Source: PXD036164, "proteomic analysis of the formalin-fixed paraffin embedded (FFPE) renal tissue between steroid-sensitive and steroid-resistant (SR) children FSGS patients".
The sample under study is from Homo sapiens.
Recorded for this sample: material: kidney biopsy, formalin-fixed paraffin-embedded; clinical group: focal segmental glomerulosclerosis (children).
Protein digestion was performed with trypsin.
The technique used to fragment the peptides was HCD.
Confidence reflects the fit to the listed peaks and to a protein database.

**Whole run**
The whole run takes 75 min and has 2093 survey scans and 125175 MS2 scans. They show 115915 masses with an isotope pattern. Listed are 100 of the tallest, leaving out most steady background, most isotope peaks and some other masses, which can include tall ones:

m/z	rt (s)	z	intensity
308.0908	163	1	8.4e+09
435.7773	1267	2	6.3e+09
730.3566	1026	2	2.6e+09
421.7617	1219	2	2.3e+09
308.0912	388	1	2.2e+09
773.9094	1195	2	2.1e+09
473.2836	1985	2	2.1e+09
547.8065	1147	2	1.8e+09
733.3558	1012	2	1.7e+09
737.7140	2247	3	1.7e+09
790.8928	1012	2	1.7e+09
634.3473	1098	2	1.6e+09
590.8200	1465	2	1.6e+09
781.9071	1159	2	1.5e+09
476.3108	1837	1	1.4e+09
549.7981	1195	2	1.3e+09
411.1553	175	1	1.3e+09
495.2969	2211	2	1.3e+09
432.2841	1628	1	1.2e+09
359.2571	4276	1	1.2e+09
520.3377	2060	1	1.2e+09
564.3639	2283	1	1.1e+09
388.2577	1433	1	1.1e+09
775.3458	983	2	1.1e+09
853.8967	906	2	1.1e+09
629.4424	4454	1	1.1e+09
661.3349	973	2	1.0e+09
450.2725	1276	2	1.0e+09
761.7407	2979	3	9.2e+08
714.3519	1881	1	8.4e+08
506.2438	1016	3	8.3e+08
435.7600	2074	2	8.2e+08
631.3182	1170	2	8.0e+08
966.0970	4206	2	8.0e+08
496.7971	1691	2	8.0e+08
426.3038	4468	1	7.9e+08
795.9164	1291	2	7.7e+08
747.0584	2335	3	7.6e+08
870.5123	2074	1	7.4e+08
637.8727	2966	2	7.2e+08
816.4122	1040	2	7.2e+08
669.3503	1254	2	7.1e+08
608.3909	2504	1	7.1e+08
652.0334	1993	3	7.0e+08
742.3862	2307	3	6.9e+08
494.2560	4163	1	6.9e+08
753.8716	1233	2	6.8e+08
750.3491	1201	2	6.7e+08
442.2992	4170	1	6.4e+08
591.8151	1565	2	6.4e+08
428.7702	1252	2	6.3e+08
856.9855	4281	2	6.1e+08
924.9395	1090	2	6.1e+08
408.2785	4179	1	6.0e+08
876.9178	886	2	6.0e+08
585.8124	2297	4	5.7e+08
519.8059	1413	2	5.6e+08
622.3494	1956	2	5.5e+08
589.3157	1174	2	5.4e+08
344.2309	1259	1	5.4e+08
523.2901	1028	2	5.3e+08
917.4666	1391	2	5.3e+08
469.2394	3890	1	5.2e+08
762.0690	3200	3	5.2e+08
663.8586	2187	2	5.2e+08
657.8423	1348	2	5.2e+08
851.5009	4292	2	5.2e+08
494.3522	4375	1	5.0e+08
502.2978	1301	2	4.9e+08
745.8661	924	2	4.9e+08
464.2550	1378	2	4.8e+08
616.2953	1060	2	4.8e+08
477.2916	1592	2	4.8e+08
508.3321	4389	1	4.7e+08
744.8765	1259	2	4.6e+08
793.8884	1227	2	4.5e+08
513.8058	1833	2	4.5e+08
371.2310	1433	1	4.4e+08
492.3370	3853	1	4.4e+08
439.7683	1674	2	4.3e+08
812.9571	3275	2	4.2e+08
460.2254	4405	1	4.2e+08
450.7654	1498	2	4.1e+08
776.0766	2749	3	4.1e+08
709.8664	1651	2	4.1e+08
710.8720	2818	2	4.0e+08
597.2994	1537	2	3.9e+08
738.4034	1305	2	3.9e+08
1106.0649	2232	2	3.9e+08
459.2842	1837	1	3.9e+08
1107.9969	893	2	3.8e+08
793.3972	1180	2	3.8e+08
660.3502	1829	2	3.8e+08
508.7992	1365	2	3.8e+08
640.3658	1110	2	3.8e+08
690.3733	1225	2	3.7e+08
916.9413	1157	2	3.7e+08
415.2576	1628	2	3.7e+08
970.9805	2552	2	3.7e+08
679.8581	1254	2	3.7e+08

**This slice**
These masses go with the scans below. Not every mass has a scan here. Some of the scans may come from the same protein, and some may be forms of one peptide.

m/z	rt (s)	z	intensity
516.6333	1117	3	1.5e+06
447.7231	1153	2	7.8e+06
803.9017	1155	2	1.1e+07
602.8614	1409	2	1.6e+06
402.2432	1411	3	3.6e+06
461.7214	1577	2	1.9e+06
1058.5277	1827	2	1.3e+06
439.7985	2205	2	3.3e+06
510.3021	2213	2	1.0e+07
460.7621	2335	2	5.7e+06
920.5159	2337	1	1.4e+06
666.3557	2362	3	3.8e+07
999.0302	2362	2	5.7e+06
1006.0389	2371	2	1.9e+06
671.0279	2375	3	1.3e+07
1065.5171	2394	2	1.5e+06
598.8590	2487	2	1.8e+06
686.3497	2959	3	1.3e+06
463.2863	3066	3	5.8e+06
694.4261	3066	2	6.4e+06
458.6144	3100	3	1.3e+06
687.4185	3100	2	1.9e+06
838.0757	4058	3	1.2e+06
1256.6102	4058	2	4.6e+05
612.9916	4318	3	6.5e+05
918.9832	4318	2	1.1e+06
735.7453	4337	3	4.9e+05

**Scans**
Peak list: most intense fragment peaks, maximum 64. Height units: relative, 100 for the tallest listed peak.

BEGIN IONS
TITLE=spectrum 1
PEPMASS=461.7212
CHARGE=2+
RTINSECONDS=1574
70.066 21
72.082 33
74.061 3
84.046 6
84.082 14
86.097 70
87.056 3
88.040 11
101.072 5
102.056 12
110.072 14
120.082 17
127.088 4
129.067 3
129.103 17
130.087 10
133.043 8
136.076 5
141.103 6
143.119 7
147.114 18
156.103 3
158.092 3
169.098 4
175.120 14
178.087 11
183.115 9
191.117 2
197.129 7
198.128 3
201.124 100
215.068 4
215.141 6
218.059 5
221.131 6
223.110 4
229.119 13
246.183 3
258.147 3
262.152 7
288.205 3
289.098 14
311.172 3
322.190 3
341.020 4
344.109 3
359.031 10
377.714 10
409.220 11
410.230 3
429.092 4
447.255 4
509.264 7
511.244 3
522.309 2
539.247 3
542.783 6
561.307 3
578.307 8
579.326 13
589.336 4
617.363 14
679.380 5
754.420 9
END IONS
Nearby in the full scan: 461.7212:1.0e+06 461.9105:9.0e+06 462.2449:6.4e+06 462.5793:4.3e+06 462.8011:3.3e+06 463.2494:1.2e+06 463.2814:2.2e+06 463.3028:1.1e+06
Best hit: (fo)-ADEGISFR
Posterior probability: 0.70
Other contenders: something else (0.30)
From: Peroxiredoxin-1 (PRDX1, Q06830), if the peptide is right
Peaks accounted for:
ion	m/z
y1	175.12
y2	322.19
y3	409.22
y4	522.31
y5	579.33
b2	215.07
b3	344.11
y1-NH3	158.09
y5-H2O	561.31
int GIS	258.15
imm(E-H2O)	84.05
imm(L/I)	86.10
imm(D)	88.04
imm(E)	102.06
imm(F)	120.08

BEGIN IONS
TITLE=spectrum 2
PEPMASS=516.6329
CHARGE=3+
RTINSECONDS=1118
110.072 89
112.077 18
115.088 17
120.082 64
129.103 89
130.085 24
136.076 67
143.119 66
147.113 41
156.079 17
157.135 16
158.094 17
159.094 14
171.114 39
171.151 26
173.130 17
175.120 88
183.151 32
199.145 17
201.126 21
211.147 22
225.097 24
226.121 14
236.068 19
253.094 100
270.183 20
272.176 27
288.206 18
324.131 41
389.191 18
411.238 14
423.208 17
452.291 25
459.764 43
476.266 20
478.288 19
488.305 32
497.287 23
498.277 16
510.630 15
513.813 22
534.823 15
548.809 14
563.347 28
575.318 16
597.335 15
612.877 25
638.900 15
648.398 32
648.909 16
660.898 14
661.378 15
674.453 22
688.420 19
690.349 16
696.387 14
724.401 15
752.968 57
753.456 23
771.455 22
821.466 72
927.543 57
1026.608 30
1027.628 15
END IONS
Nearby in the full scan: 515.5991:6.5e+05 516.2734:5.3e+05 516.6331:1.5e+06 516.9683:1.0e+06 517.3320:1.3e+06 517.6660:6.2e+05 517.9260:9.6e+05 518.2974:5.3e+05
Best hit: unknown

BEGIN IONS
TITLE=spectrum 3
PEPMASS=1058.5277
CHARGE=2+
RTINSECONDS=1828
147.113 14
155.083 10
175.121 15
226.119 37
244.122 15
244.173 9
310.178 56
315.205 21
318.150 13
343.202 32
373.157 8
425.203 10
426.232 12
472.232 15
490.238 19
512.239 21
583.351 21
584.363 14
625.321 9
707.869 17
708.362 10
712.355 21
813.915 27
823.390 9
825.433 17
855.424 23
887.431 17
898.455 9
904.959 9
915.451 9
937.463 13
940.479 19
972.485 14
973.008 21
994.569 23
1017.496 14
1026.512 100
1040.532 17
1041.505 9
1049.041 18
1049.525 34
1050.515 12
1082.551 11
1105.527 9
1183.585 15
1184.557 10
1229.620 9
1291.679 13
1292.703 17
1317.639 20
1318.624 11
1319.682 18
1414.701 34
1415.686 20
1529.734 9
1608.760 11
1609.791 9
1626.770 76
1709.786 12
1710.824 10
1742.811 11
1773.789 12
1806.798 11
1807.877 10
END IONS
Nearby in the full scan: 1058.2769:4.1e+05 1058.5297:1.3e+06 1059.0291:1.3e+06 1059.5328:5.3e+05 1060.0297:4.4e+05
Best hit: ATAVM(ox)PDGQFK(me)DISLSDYK
Posterior probability: 0.80
Other contenders: something else (0.20)
From: Peroxiredoxin-1 (PRDX1, Q06830), if the peptide is right
Peaks accounted for:
ion	m/z
y1	147.11
y2	310.18
y3	425.20
y4	512.24
y5	625.32
y6	712.36
y7	825.43
y8	940.48
y9	1082.55
y10	1229.62
y12	1414.70
y12^2	707.87
y13	1529.73
y14	1626.77
y14^2	813.92
y15^2	887.43
y17^2	972.49
b4	343.20
b5	490.24
y14-H2O	1608.76
y14-NH3	1609.79
y15-CH4SO^2	855.42
b2-H2O	155.08
b3-H2O	226.12
b5-H2O	472.23
a4	315.21
p-H2O^2	1049.53
int AVM(ox)	318.15

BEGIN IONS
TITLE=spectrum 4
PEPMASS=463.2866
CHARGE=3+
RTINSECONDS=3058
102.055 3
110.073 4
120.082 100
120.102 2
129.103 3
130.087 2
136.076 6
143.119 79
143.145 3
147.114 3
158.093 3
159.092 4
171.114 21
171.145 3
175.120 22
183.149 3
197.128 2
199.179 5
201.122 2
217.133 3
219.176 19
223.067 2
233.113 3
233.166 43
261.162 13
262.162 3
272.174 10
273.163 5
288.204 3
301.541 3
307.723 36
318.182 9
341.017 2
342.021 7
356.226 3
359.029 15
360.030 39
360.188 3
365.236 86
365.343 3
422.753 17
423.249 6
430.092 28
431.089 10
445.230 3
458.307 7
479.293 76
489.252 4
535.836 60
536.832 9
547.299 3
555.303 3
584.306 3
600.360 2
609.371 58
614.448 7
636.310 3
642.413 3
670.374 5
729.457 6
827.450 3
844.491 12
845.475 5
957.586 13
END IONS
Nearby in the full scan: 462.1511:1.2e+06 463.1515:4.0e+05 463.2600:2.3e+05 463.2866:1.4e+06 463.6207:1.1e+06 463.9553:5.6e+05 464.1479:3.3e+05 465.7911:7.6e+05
Best hit: GLFIIDDK(me2)GILR
Posterior probability: 0.90
From: Peroxiredoxin-1 (PRDX1, Q06830) (or a close relative)
Peaks accounted for:
ion	m/z
y1	175.12
y2	288.20
y4	458.31
y5^2	307.72
y6^2	365.24
y7	844.49
y7^2	422.75
y8	957.59
y8^2	479.29
y9^2	535.84
y10^2	609.37
b2	171.11
b3	318.18
y1-NH3	158.09
y6-H2O^2	356.23
y10-H2O^2	600.36
a2	143.12
int LF-CO	233.17
int LF	261.16
imm(F)	120.08

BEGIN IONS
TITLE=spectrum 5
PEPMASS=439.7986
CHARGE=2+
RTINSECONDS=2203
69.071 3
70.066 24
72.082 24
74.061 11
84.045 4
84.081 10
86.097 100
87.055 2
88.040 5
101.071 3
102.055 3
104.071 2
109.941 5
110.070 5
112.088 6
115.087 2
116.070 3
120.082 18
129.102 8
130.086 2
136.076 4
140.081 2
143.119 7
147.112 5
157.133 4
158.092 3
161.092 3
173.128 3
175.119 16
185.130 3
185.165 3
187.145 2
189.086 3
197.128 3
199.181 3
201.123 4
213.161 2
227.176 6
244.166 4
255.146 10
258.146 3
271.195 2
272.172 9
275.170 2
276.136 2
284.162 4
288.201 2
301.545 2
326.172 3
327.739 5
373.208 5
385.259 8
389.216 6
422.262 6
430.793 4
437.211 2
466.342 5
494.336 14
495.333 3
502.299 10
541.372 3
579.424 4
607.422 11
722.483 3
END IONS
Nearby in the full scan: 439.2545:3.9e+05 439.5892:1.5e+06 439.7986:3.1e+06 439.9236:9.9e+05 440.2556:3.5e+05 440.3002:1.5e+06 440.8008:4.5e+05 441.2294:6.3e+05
Best hit: PLLGLLPR
Posterior probability: 0.85
Other contenders: something else (0.15)
From: Histidine--tRNA ligase, mitochondrial (HARS2, P49590)
Peaks accounted for:
ion	m/z
y1	175.12
y2	272.17
y3	385.26
b5	494.34
b6	607.42
y1-NH3	158.09
y2-NH3	255.15
a5	466.34
a6	579.42
p-H2O^2	430.79
int LL-CO	199.18
int LL	227.18
imm(P)	70.07
imm(L/I)	86.10
imm(R-NH3)	112.09

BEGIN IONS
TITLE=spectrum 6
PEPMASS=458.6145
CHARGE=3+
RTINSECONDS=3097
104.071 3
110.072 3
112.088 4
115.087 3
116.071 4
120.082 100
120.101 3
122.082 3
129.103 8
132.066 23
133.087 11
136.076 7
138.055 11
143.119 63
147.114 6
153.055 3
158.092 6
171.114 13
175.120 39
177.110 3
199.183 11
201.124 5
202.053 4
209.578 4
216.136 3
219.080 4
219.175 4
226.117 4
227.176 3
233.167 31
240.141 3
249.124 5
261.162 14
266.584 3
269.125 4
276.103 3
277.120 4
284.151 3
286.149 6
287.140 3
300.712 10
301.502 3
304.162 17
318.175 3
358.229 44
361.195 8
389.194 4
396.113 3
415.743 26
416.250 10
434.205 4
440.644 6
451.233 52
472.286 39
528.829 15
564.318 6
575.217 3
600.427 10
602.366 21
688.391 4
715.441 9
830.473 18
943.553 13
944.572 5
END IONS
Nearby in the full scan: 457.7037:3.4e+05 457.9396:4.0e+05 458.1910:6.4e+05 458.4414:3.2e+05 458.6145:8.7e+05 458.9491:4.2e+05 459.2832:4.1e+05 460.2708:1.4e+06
Compared with scan 4, this peptide measures about 14.02 Da lighter. Shared peaks include scan 4's b2, b3 and y1. Moved by the same mass, divided by the ion's charge: scan 4's y5^2 to 300.71, y6^2 to 358.23, y7 to 830.47, y7^2 to 415.74, y8 to 943.55.
Best hit: GLFIIDDK(me)GILR
Posterior probability: 0.85
Other contenders: something else (0.15)
From: Peroxiredoxin-1 (PRDX1, Q06830) (or a close relative)
Peaks accounted for:
ion	m/z
y1	175.12
y5	600.43
y5^2	300.71
y6	715.44
y6^2	358.23
y7	830.47
y7^2	415.74
y8	943.55
y8^2	472.29
y9^2	528.83
y10^2	602.37
b2	171.11
b3	318.18
y1-NH3	158.09
a2	143.12
int II-CO	199.18
int II	227.18
int LF-CO	233.17
int LF	261.16
imm(R-NH3)	112.09
imm(F)	120.08

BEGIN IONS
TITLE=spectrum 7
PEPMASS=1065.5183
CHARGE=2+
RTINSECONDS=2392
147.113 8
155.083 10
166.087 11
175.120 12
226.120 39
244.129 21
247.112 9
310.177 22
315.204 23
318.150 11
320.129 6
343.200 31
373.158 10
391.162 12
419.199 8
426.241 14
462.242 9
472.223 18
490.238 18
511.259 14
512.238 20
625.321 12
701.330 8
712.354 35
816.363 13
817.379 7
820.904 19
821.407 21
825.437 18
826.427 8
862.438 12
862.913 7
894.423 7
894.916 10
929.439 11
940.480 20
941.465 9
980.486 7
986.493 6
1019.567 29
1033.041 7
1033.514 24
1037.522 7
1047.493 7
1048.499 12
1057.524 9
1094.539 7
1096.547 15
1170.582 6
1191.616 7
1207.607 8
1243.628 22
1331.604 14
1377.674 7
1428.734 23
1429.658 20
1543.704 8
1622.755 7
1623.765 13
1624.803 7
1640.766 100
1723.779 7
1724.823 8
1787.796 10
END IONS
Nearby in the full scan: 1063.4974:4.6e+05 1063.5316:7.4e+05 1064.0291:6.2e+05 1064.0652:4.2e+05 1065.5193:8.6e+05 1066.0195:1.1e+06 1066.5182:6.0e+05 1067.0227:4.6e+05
Best hit: ATAVM(ox)PDGQFK(fo)DISLSDYK
Posterior probability: 0.90
From: Peroxiredoxin-1 (PRDX1, Q06830)
Peaks accounted for:
ion	m/z
y1	147.11
y2	310.18
y4	512.24
y5	625.32
y6	712.35
y7	825.44
y8	940.48
y9	1096.55
y10	1243.63
y13	1543.70
y14	1640.77
y14^2	820.90
y15	1787.80
y15^2	894.42
b3	244.13
b4	343.20
b5	490.24
y14-H2O	1622.76
y14-NH3	1623.77
b2-H2O	155.08
b3-H2O	226.12
b5-H2O	472.22
b13-NH3^2	701.33
a4	315.20
a5	462.24
p-CH4SO^2	1033.51
int VM(ox)	247.11
int AVM(ox)	318.15
int TAVM(ox)	419.20
y14^2 M+1	821.41

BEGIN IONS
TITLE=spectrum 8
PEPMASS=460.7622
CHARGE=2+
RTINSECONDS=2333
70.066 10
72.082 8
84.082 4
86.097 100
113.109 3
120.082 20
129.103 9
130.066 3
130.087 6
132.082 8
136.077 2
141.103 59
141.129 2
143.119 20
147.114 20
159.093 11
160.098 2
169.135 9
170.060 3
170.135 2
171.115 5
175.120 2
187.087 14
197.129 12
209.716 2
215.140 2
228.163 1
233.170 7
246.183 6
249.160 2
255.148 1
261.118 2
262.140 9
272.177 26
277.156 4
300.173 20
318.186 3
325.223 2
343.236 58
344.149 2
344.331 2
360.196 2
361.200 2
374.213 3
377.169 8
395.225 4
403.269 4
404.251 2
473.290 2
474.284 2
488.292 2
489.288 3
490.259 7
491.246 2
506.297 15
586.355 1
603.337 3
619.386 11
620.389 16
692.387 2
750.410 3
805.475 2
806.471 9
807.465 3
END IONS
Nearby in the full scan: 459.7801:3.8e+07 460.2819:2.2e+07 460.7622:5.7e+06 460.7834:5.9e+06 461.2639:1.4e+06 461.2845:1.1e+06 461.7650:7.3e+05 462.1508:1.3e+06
Against scan 6, the neutral mass is about 453.31 Da lighter. The peaks in common include scan 6's b2. Moved by the same mass: scan 6's y5 to 147.11 (y1 here), y7 to 377.17 (y3 here).
Best hit: GLFIIDDK
Posterior probability: 0.99
From: Peroxiredoxin-1 (PRDX1, Q06830) (or a close relative)
Peaks accounted for:
ion	m/z
y1	147.11
y2	262.14
y3	377.17
y4	490.26
y5	603.34
y6	750.41
b2	171.12
b3	318.19
y1-H2O	129.10
y1-NH3	130.09
b3-H2O	300.17
a2	143.12
int IDD	344.15
imm(K-NH3)	84.08
imm(L/I)	86.10
imm(F)	120.08

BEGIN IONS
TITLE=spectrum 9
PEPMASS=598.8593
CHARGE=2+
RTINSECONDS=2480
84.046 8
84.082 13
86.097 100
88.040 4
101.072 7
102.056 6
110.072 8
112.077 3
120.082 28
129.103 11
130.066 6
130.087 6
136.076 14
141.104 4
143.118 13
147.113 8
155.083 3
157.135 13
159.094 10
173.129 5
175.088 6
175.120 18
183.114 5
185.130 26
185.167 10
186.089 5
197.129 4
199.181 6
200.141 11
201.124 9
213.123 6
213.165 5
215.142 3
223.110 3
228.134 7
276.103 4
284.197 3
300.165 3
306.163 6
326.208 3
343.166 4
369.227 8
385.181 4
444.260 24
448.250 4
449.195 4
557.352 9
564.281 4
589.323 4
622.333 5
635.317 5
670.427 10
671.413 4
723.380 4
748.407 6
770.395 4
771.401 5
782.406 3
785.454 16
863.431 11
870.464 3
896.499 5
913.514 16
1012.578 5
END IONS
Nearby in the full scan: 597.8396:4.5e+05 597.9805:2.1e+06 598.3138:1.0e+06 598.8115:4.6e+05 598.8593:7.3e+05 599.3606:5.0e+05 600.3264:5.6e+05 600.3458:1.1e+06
Best hit: ALVQDLLPATR
Posterior probability: 0.99
From: Sulfate anion transporter 1 (SLC26A1, Q9H2B4)
Peaks accounted for:
ion	m/z
y1	175.12
y4	444.26
y5	557.35
y6	670.43
y7	785.45
y8	913.51
y9	1012.58
b2	185.13
b3	284.20
y8-NH3	896.50
y8-H2O^2	448.25
a2	157.14
int VQ-CO	200.14
int VQ	228.13
int VQD	343.17
imm(Q-NH3)	84.05
imm(L/I)	86.10
imm(D)	88.04
imm(Q)	101.07

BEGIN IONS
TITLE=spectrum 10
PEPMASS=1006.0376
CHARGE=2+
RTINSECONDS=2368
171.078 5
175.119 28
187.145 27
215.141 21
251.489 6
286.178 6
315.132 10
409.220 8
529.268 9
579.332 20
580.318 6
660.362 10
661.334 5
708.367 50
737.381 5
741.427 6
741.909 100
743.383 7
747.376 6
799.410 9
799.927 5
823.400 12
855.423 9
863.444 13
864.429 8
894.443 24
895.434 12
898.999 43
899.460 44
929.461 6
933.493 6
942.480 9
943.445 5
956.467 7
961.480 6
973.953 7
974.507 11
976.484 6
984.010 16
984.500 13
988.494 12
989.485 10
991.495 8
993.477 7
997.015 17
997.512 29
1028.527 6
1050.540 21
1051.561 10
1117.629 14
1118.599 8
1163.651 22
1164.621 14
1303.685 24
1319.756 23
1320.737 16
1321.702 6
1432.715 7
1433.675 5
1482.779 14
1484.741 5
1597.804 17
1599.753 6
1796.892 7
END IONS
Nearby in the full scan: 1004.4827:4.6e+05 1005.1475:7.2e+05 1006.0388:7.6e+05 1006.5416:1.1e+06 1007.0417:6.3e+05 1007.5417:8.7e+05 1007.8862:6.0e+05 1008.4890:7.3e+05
Best hit: TIAQDYGVLK(me2)ADEGISFR
Posterior probability: 0.85
Other contenders: something else (0.15)
From: Peroxiredoxin-1 (PRDX1, Q06830)
Peaks accounted for:
ion	m/z
y1	175.12
y3	409.22
y5	579.33
y6	708.37
y7	823.40
y8	894.44
y9	1050.54
y10	1163.65
y12	1319.76
y12^2	660.36
y13	1482.78
y13^2	741.91
y14	1597.80
y14^2	799.41
y15^2	863.44
y16	1796.89
b2	215.14
b3	286.18
b5	529.27
b9	961.48
b10	1117.63
b12	1303.69
b13	1432.72
a2	187.15
p-H2O^2	997.02
p-NH3^2	997.51
int AQD	315.13

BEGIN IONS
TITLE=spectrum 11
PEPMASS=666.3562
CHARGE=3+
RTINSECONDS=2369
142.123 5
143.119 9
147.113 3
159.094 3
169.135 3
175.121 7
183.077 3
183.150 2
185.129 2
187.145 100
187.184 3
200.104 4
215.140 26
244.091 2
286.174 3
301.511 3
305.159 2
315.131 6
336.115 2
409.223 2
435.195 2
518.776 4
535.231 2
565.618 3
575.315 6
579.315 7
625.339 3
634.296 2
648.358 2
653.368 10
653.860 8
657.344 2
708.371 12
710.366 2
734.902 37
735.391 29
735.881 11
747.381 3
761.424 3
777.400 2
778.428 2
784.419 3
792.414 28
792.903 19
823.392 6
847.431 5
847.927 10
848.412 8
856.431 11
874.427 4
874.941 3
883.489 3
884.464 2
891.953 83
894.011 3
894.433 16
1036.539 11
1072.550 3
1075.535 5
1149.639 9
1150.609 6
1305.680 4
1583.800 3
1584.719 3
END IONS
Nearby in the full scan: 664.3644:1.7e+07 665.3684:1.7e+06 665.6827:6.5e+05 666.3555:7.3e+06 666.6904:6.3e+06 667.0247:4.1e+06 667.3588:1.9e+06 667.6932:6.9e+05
Against scan 10, the neutral mass is about 14.01 Da lighter. Shared peaks include that scan's b2, b3, y1, y3, y6, y7 and y8. Shifted by that mass, divided by the ion's charge: that scan's y9 to 1036.54, y10 to 1149.64, y12^2 to 653.37, y13^2 to 734.90, y14 to 1583.80.
Best hit: TIAQDYGVLK(me)ADEGISFR
Posterior probability: 0.90
From: Peroxiredoxin-1 (PRDX1, Q06830)
Peaks accounted for:
ion	m/z
y1	175.12
y3	409.22
y5	579.32
y6	708.37
y7	823.39
y8	894.43
y9	1036.54
y9^2	518.78
y10	1149.64
y10^2	575.32
y12^2	653.37
y13^2	734.90
y14	1583.80
y14^2	792.41
y15^2	856.43
y16^2	891.95
b2	215.14
b3	286.17
b8	848.41
y2-NH3	305.16
y15-H2O^2	847.43
y15-NH3^2	847.93
a2	187.15
int IA	185.13
int AQ	200.10
int QD	244.09
int AQD	315.13

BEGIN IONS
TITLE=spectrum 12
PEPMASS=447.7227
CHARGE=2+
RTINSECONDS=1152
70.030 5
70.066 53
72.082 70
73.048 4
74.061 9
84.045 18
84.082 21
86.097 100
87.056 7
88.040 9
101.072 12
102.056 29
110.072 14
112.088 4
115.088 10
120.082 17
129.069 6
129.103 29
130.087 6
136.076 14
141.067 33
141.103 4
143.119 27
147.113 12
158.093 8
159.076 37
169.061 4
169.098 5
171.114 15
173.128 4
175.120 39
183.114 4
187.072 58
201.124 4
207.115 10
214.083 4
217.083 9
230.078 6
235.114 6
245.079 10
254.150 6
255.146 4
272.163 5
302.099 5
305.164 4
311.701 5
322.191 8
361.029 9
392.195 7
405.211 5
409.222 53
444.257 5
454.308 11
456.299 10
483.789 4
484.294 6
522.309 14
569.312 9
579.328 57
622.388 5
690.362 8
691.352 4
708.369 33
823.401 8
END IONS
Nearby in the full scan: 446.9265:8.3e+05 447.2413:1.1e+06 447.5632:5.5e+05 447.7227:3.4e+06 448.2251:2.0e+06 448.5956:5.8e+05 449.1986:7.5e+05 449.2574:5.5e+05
Against scan 11, this peptide measures about 1102.62 Da lighter. Recurring here: scan 11's y1, y3, y5, y6 and y7.
Best hit: ADEGISFR
Posterior probability: 0.99
From: Peroxiredoxin-1 (PRDX1, Q06830)
Peaks accounted for:
ion	m/z
y1	175.12
y2	322.19
y3	409.22
y4	522.31
y5	579.33
y6	708.37
y7	823.40
b2	187.07
y1-NH3	158.09
y2-NH3	305.16
y3-NH3	392.20
y6-H2O	690.36
y6-NH3	691.35
b2-H2O	169.06
a2	159.08
int GI-CO	143.12
int GI	171.11
int IS-CO	173.13
int IS-H2O	183.11
int IS	201.12
int DE-CO	217.08
int DE	245.08
int DEG	302.10
imm(E-H2O)	84.05
imm(L/I)	86.10
imm(D)	88.04
imm(E)	102.06
imm(R-NH3)	112.09
imm(F)	120.08

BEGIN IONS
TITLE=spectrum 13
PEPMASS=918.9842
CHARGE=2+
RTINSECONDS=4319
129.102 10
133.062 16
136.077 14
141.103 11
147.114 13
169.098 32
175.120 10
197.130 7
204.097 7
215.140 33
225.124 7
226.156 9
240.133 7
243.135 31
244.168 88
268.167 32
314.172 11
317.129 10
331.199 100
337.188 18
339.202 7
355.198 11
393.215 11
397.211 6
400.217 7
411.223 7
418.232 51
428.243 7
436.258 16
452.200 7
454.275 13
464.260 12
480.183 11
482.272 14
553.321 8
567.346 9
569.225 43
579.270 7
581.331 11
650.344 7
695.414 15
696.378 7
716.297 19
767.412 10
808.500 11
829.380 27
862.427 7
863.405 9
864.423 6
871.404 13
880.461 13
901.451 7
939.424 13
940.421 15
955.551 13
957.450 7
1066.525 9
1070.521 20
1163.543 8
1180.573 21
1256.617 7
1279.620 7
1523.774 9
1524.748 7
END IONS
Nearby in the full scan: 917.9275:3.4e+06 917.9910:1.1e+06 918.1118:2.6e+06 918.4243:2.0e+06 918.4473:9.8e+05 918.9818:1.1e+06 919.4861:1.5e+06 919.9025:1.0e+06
Best hit: ELAPAVSVLQLFC(triox)SSPK
Posterior probability: 0.90
From: Coatomer subunit gamma-1 (COPG1, Q9Y678) (or a close relative)
Peaks accounted for:
ion	m/z
y1	147.11
y2	244.17
y3	331.20
y4	418.23
y5	569.23
y6	716.30
y7	829.38
y8	957.45
y9	1070.52
y11	1256.62
y14	1523.77
b2	243.14
b3	314.17
b4	411.22
b5	482.27
b6	581.33
y1-H2O	129.10
y2-H2O	226.16
y4-H2O	400.22
y8-H2O	939.42
y8-NH3	940.42
b2-H2O	225.12
b4-H2O	393.22
b5-H2O	464.26
b7-H2O	650.34
a2	215.14
int AP-CO	141.10
int AP	169.10
int APA	240.13
int PAV	268.17
int APAV	339.20
int PAVS	355.20

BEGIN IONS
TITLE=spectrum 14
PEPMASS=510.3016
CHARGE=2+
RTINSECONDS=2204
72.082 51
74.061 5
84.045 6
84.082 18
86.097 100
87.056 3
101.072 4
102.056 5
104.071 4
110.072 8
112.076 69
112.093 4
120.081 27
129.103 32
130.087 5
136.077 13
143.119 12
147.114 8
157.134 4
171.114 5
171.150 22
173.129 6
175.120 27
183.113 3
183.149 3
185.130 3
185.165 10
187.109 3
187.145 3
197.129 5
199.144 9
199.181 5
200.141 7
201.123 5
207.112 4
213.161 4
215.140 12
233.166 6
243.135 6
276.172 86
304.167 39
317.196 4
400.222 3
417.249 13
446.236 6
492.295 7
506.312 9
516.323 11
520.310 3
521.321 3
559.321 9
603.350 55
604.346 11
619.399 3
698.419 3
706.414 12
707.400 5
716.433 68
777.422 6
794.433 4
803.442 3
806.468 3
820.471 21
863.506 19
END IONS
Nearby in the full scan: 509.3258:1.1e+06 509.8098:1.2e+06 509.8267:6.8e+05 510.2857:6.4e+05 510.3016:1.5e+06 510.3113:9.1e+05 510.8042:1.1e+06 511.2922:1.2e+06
Best hit: K(fo)FLSVLER
Posterior probability: 0.85
Other contenders: (fo)-KFLSVLER (0.05)
From: Epoxide hydrolase 1 (EPHX1, P07099)
Peaks accounted for (best match):
ion	m/z
y1	175.12
y4	516.32
y7	863.51
b2	304.17
b3	417.25
b5	603.35
b6	716.43
b3-NH3	400.22
b6-H2O	698.42
a1	129.10
a2	276.17
int LS-CO	173.13
int LS-H2O	183.11
int VL-CO	185.17
int SV	187.11
int LS	201.12
int VL	213.16
int LE-CO	215.14
int LE	243.14
imm(V)	72.08
imm(E-H2O)	84.05
imm(L/I)	86.10
imm(E)	102.06
imm(F)	120.08

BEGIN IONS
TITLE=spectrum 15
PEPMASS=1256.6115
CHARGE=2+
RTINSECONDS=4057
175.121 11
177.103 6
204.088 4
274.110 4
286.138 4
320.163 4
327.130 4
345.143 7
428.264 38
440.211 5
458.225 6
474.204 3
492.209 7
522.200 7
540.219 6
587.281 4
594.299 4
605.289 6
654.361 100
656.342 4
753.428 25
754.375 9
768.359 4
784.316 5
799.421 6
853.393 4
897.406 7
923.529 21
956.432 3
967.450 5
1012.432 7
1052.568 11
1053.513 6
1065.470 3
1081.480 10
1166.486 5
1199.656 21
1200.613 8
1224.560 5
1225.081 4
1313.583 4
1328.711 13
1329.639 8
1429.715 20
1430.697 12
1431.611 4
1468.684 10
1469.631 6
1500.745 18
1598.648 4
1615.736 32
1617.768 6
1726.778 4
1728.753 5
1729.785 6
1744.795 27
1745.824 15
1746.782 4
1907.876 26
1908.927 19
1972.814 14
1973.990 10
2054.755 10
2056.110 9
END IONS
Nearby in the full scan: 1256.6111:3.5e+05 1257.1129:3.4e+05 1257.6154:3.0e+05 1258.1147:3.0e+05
Best hit: IGDTAFYEDATEFEGLVPEPGVR
Posterior probability: 0.99
From: Sulfate anion transporter 1 (SLC26A1, Q9H2B4)
Peaks accounted for:
ion	m/z
y1	175.12
y4	428.26
y6	654.36
y7	753.43
y9	923.53
y10	1052.57
y11	1199.66
y12	1328.71
y13	1429.72
y14	1500.75
y17	1907.88
b3	286.14
b5	458.23
b6	605.29
b7	768.36
b8	897.41
b9	1012.43
y12-NH3^2	656.34
b5-H2O	440.21
b6-H2O	587.28
b10-H2O	1065.47
b11-H2O	1166.49
int TAF	320.16
int GDTA	345.14

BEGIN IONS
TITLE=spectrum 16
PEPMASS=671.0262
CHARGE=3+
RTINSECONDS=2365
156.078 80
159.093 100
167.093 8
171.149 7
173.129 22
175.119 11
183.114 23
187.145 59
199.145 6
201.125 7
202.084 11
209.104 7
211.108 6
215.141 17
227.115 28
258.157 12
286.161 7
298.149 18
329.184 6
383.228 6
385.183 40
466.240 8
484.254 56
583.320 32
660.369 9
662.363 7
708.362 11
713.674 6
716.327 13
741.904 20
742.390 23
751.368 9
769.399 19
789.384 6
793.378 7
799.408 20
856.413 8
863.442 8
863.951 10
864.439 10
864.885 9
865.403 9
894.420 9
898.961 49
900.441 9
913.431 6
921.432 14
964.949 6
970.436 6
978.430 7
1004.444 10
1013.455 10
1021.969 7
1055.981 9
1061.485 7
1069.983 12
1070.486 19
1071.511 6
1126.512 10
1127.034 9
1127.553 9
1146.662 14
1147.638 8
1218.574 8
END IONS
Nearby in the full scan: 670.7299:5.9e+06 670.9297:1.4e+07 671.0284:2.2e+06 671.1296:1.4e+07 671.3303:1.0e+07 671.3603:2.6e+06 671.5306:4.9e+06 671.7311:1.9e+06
Best hit: TIAQDYGVLK(me2)ADEGISFR
Posterior probability: 0.35
Other contenders: something else (0.65)
From: Peroxiredoxin-1 (PRDX1, Q06830), if the peptide is right
Peaks accounted for:
ion	m/z
y1	175.12
y6	708.36
y8	894.42
y12^2	660.37
y13^2	741.90
y14^2	799.41
y15^2	863.44
y16^2	898.96
b2	215.14
a2	187.15
y15^2 M+1	863.95

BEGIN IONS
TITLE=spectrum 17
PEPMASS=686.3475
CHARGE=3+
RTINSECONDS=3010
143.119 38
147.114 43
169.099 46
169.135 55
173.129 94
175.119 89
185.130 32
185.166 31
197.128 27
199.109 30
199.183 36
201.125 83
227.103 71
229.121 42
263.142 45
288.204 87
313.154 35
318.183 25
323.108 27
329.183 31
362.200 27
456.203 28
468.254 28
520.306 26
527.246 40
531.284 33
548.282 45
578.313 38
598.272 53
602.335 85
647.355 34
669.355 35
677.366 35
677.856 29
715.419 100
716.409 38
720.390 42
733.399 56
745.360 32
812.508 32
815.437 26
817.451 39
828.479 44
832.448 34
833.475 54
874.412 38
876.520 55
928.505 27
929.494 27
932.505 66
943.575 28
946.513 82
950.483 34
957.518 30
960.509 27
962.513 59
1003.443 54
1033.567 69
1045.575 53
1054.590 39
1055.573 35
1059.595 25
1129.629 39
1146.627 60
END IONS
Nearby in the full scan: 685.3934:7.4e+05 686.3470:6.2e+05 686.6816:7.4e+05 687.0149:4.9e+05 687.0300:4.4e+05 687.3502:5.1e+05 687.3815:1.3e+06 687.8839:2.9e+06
Best hit: (cam)-GGHFAAFEEPELLAQDIR
Posterior probability: 0.35
Other contenders: GGH(cam)FAAFEEPELLAQDIR (0.35); something else (0.30)
From: Epoxide hydrolase 1 (EPHX1, P07099), if the peptide is right
Peaks accounted for (best match):
ion	m/z
y1	175.12
y2	288.20
y4	531.28
y5	602.34
y6	715.42
y7	828.48
y8	957.52
y9	1054.59
b4	456.20
b5	527.25
b6	598.27
b9	1003.44

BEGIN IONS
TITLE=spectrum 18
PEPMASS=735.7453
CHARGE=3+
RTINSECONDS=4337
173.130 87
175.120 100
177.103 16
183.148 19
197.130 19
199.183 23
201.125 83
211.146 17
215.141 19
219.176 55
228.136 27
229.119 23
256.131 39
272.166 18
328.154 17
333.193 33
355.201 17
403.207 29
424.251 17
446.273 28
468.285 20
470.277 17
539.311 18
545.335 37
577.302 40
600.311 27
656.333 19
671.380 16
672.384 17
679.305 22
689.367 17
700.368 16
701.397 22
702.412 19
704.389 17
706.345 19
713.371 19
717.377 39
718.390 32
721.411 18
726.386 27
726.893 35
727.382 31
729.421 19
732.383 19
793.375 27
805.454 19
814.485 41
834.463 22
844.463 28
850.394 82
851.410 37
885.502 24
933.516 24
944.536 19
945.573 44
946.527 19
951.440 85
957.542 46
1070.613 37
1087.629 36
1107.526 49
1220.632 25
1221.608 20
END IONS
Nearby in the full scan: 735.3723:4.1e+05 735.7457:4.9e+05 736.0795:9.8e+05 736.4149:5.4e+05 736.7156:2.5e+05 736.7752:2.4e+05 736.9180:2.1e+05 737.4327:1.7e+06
Best hit: SIATLAITTLLK(fo)TGSESSIDR
Posterior probability: 0.40
Other contenders: something else (0.60)
From: Coatomer subunit gamma-1 (COPG1, Q9Y678), if the peptide is right
Peaks accounted for:
ion	m/z
y1	175.12
y5	577.30
y6	706.35
y7	793.38
y8	850.39
y9	951.44
y10	1107.53
y11	1220.63
b2	201.13
b3	272.17
b4-H2O	355.20
b5-H2O	468.29
b6-H2O	539.31
a2	173.13

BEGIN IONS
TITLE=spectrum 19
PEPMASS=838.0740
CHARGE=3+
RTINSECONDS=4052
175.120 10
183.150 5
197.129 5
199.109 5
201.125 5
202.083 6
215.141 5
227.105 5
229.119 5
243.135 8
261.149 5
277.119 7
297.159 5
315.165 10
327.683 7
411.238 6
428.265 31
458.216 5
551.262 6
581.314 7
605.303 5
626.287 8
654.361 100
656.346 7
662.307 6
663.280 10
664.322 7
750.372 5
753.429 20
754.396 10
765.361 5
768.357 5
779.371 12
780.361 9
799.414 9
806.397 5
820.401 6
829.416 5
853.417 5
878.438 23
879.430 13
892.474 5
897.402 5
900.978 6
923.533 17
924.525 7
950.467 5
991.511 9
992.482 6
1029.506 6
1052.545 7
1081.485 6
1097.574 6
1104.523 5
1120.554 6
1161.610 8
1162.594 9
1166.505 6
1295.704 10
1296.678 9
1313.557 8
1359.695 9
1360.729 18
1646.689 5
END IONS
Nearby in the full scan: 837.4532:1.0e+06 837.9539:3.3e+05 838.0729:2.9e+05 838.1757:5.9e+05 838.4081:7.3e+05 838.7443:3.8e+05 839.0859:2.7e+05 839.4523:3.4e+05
Same neutral mass as scan 15, in a different charge state and at about the same time. Shared peaks include scan 15's b6, b7, b8, y1, y4, y6, y7 and y9.
Best hit: IGDTAFYEDATEFEGLVPEPGVR
Posterior probability: 0.99
From: Sulfate anion transporter 1 (SLC26A1, Q9H2B4)
Peaks accounted for:
ion	m/z
y1	175.12
y4	428.27
y6	654.36
y6^2	327.68
y7	753.43
y9	923.53
b6	605.30
b7	768.36
b8	897.40
b12	1313.56
b15	1646.69
y4-NH3	411.24
y12-NH3^2	656.35
b11-H2O	1166.51

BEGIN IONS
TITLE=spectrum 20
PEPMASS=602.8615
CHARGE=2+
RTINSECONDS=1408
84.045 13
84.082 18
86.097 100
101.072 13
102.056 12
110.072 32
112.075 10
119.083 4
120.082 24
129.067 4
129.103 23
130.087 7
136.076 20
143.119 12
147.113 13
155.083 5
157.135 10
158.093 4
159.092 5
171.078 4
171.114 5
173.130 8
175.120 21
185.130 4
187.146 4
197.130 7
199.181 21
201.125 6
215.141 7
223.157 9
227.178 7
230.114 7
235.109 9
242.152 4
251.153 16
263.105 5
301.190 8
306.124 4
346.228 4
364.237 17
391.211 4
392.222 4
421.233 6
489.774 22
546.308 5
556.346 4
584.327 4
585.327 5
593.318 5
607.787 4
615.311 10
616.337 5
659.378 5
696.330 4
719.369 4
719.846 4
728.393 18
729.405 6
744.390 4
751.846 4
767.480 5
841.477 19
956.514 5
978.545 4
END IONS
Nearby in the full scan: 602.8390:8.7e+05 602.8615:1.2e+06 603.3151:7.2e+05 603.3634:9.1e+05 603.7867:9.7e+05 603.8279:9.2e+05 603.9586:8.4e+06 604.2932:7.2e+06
Best hit: ILHLLGQEGPK
Posterior probability: 0.99
From: Coatomer subunit gamma-1 (COPG1, Q9Y678)
Peaks accounted for:
ion	m/z
y1	147.11
y3	301.19
y6	615.31
y7	728.39
y8	841.48
y9	978.55
y9^2	489.77
y10^2	546.31
b2	227.18
b3	364.24
y1-H2O	129.10
y1-NH3	130.09
b3-H2O	346.23
a2	199.18
int LG-CO	143.12
int GP	155.08
int LG	171.11
int LH-CO	223.16
int LH	251.15
imm(E-H2O)	84.05
imm(K-NH3)	84.08
imm(L/I)	86.10
imm(Q)	101.07
imm(E)	102.06
imm(H)	110.07

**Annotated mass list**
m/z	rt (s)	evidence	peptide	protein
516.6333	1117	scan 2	no label	-
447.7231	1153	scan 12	ADEGISFR	PRDX1
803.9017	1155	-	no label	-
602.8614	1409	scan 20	ILHLLGQEGPK	COPG1
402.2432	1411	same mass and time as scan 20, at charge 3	ILHLLGQEGPK	COPG1
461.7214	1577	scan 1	(fo)-ADEGISFR (uncertain)	PRDX1, if the peptide is right
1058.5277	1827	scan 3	ATAVM(ox)PDGQFK(me)DISLSDYK (uncertain)	PRDX1, if the peptide is right
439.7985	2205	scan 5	PLLGLLPR	HARS2
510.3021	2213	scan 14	K(fo)FLSVLER (site uncertain)	EPHX1
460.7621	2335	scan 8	GLFIIDDK	PRDX1 (or a close relative)
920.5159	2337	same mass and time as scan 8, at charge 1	GLFIIDDK	PRDX1 (or a close relative)
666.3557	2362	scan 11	TIAQDYGVLK(me)ADEGISFR	PRDX1
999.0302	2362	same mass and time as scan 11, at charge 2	TIAQDYGVLK(me)ADEGISFR	PRDX1
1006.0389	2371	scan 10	TIAQDYGVLK(me2)ADEGISFR	PRDX1
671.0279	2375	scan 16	TIAQDYGVLK(me2)ADEGISFR (only a guess)	PRDX1, if the peptide is right
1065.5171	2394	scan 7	ATAVM(ox)PDGQFK(fo)DISLSDYK	PRDX1
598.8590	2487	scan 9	ALVQDLLPATR	SLC26A1
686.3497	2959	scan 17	(cam)-GGHFAAFEEPELLAQDIR (only a guess)	EPHX1, if the peptide is right
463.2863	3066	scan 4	GLFIIDDK(me2)GILR	PRDX1 (or a close relative)
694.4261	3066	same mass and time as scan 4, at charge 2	GLFIIDDK(me2)GILR	PRDX1 (or a close relative)
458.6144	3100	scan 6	GLFIIDDK(me)GILR	PRDX1 (or a close relative)
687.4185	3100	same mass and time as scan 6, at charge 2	GLFIIDDK(me)GILR	PRDX1 (or a close relative)
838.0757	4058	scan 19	IGDTAFYEDATEFEGLVPEPGVR	SLC26A1
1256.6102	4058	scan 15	IGDTAFYEDATEFEGLVPEPGVR	SLC26A1
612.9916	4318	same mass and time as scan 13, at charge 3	ELAPAVSVLQLFC(triox)SSPK	COPG1 (or a close relative)
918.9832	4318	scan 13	ELAPAVSVLQLFC(triox)SSPK	COPG1 (or a close relative)
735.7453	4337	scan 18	SIATLAITTLLK(fo)TGSESSIDR (only a guess)	COPG1, if the peptide is right

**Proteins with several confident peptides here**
- Scans 4, 6, 7, 8, 10, 11 and 12: 5 peptides of Peroxiredoxin-1 (PRDX1, Q06830). These scans cover residues 17-35 and 111-140 of its 199 residues. 2 of the peptides could also come from a close relative. Scans 1, 3 and 16 may belong here too.
- Scans 9, 15 and 19: 2 peptides of Sulfate anion transporter 1 (SLC26A1, Q9H2B4). These scans cover residues 48-58 and 516-538 of its 701 residues.
- Scans 13 and 20: 2 peptides of Coatomer subunit gamma-1 (COPG1, Q9Y678). These scans cover residues 284-300 and 455-465 of its 874 residues. 1 of the peptides could also come from a close relative. Scan 18 may belong here too.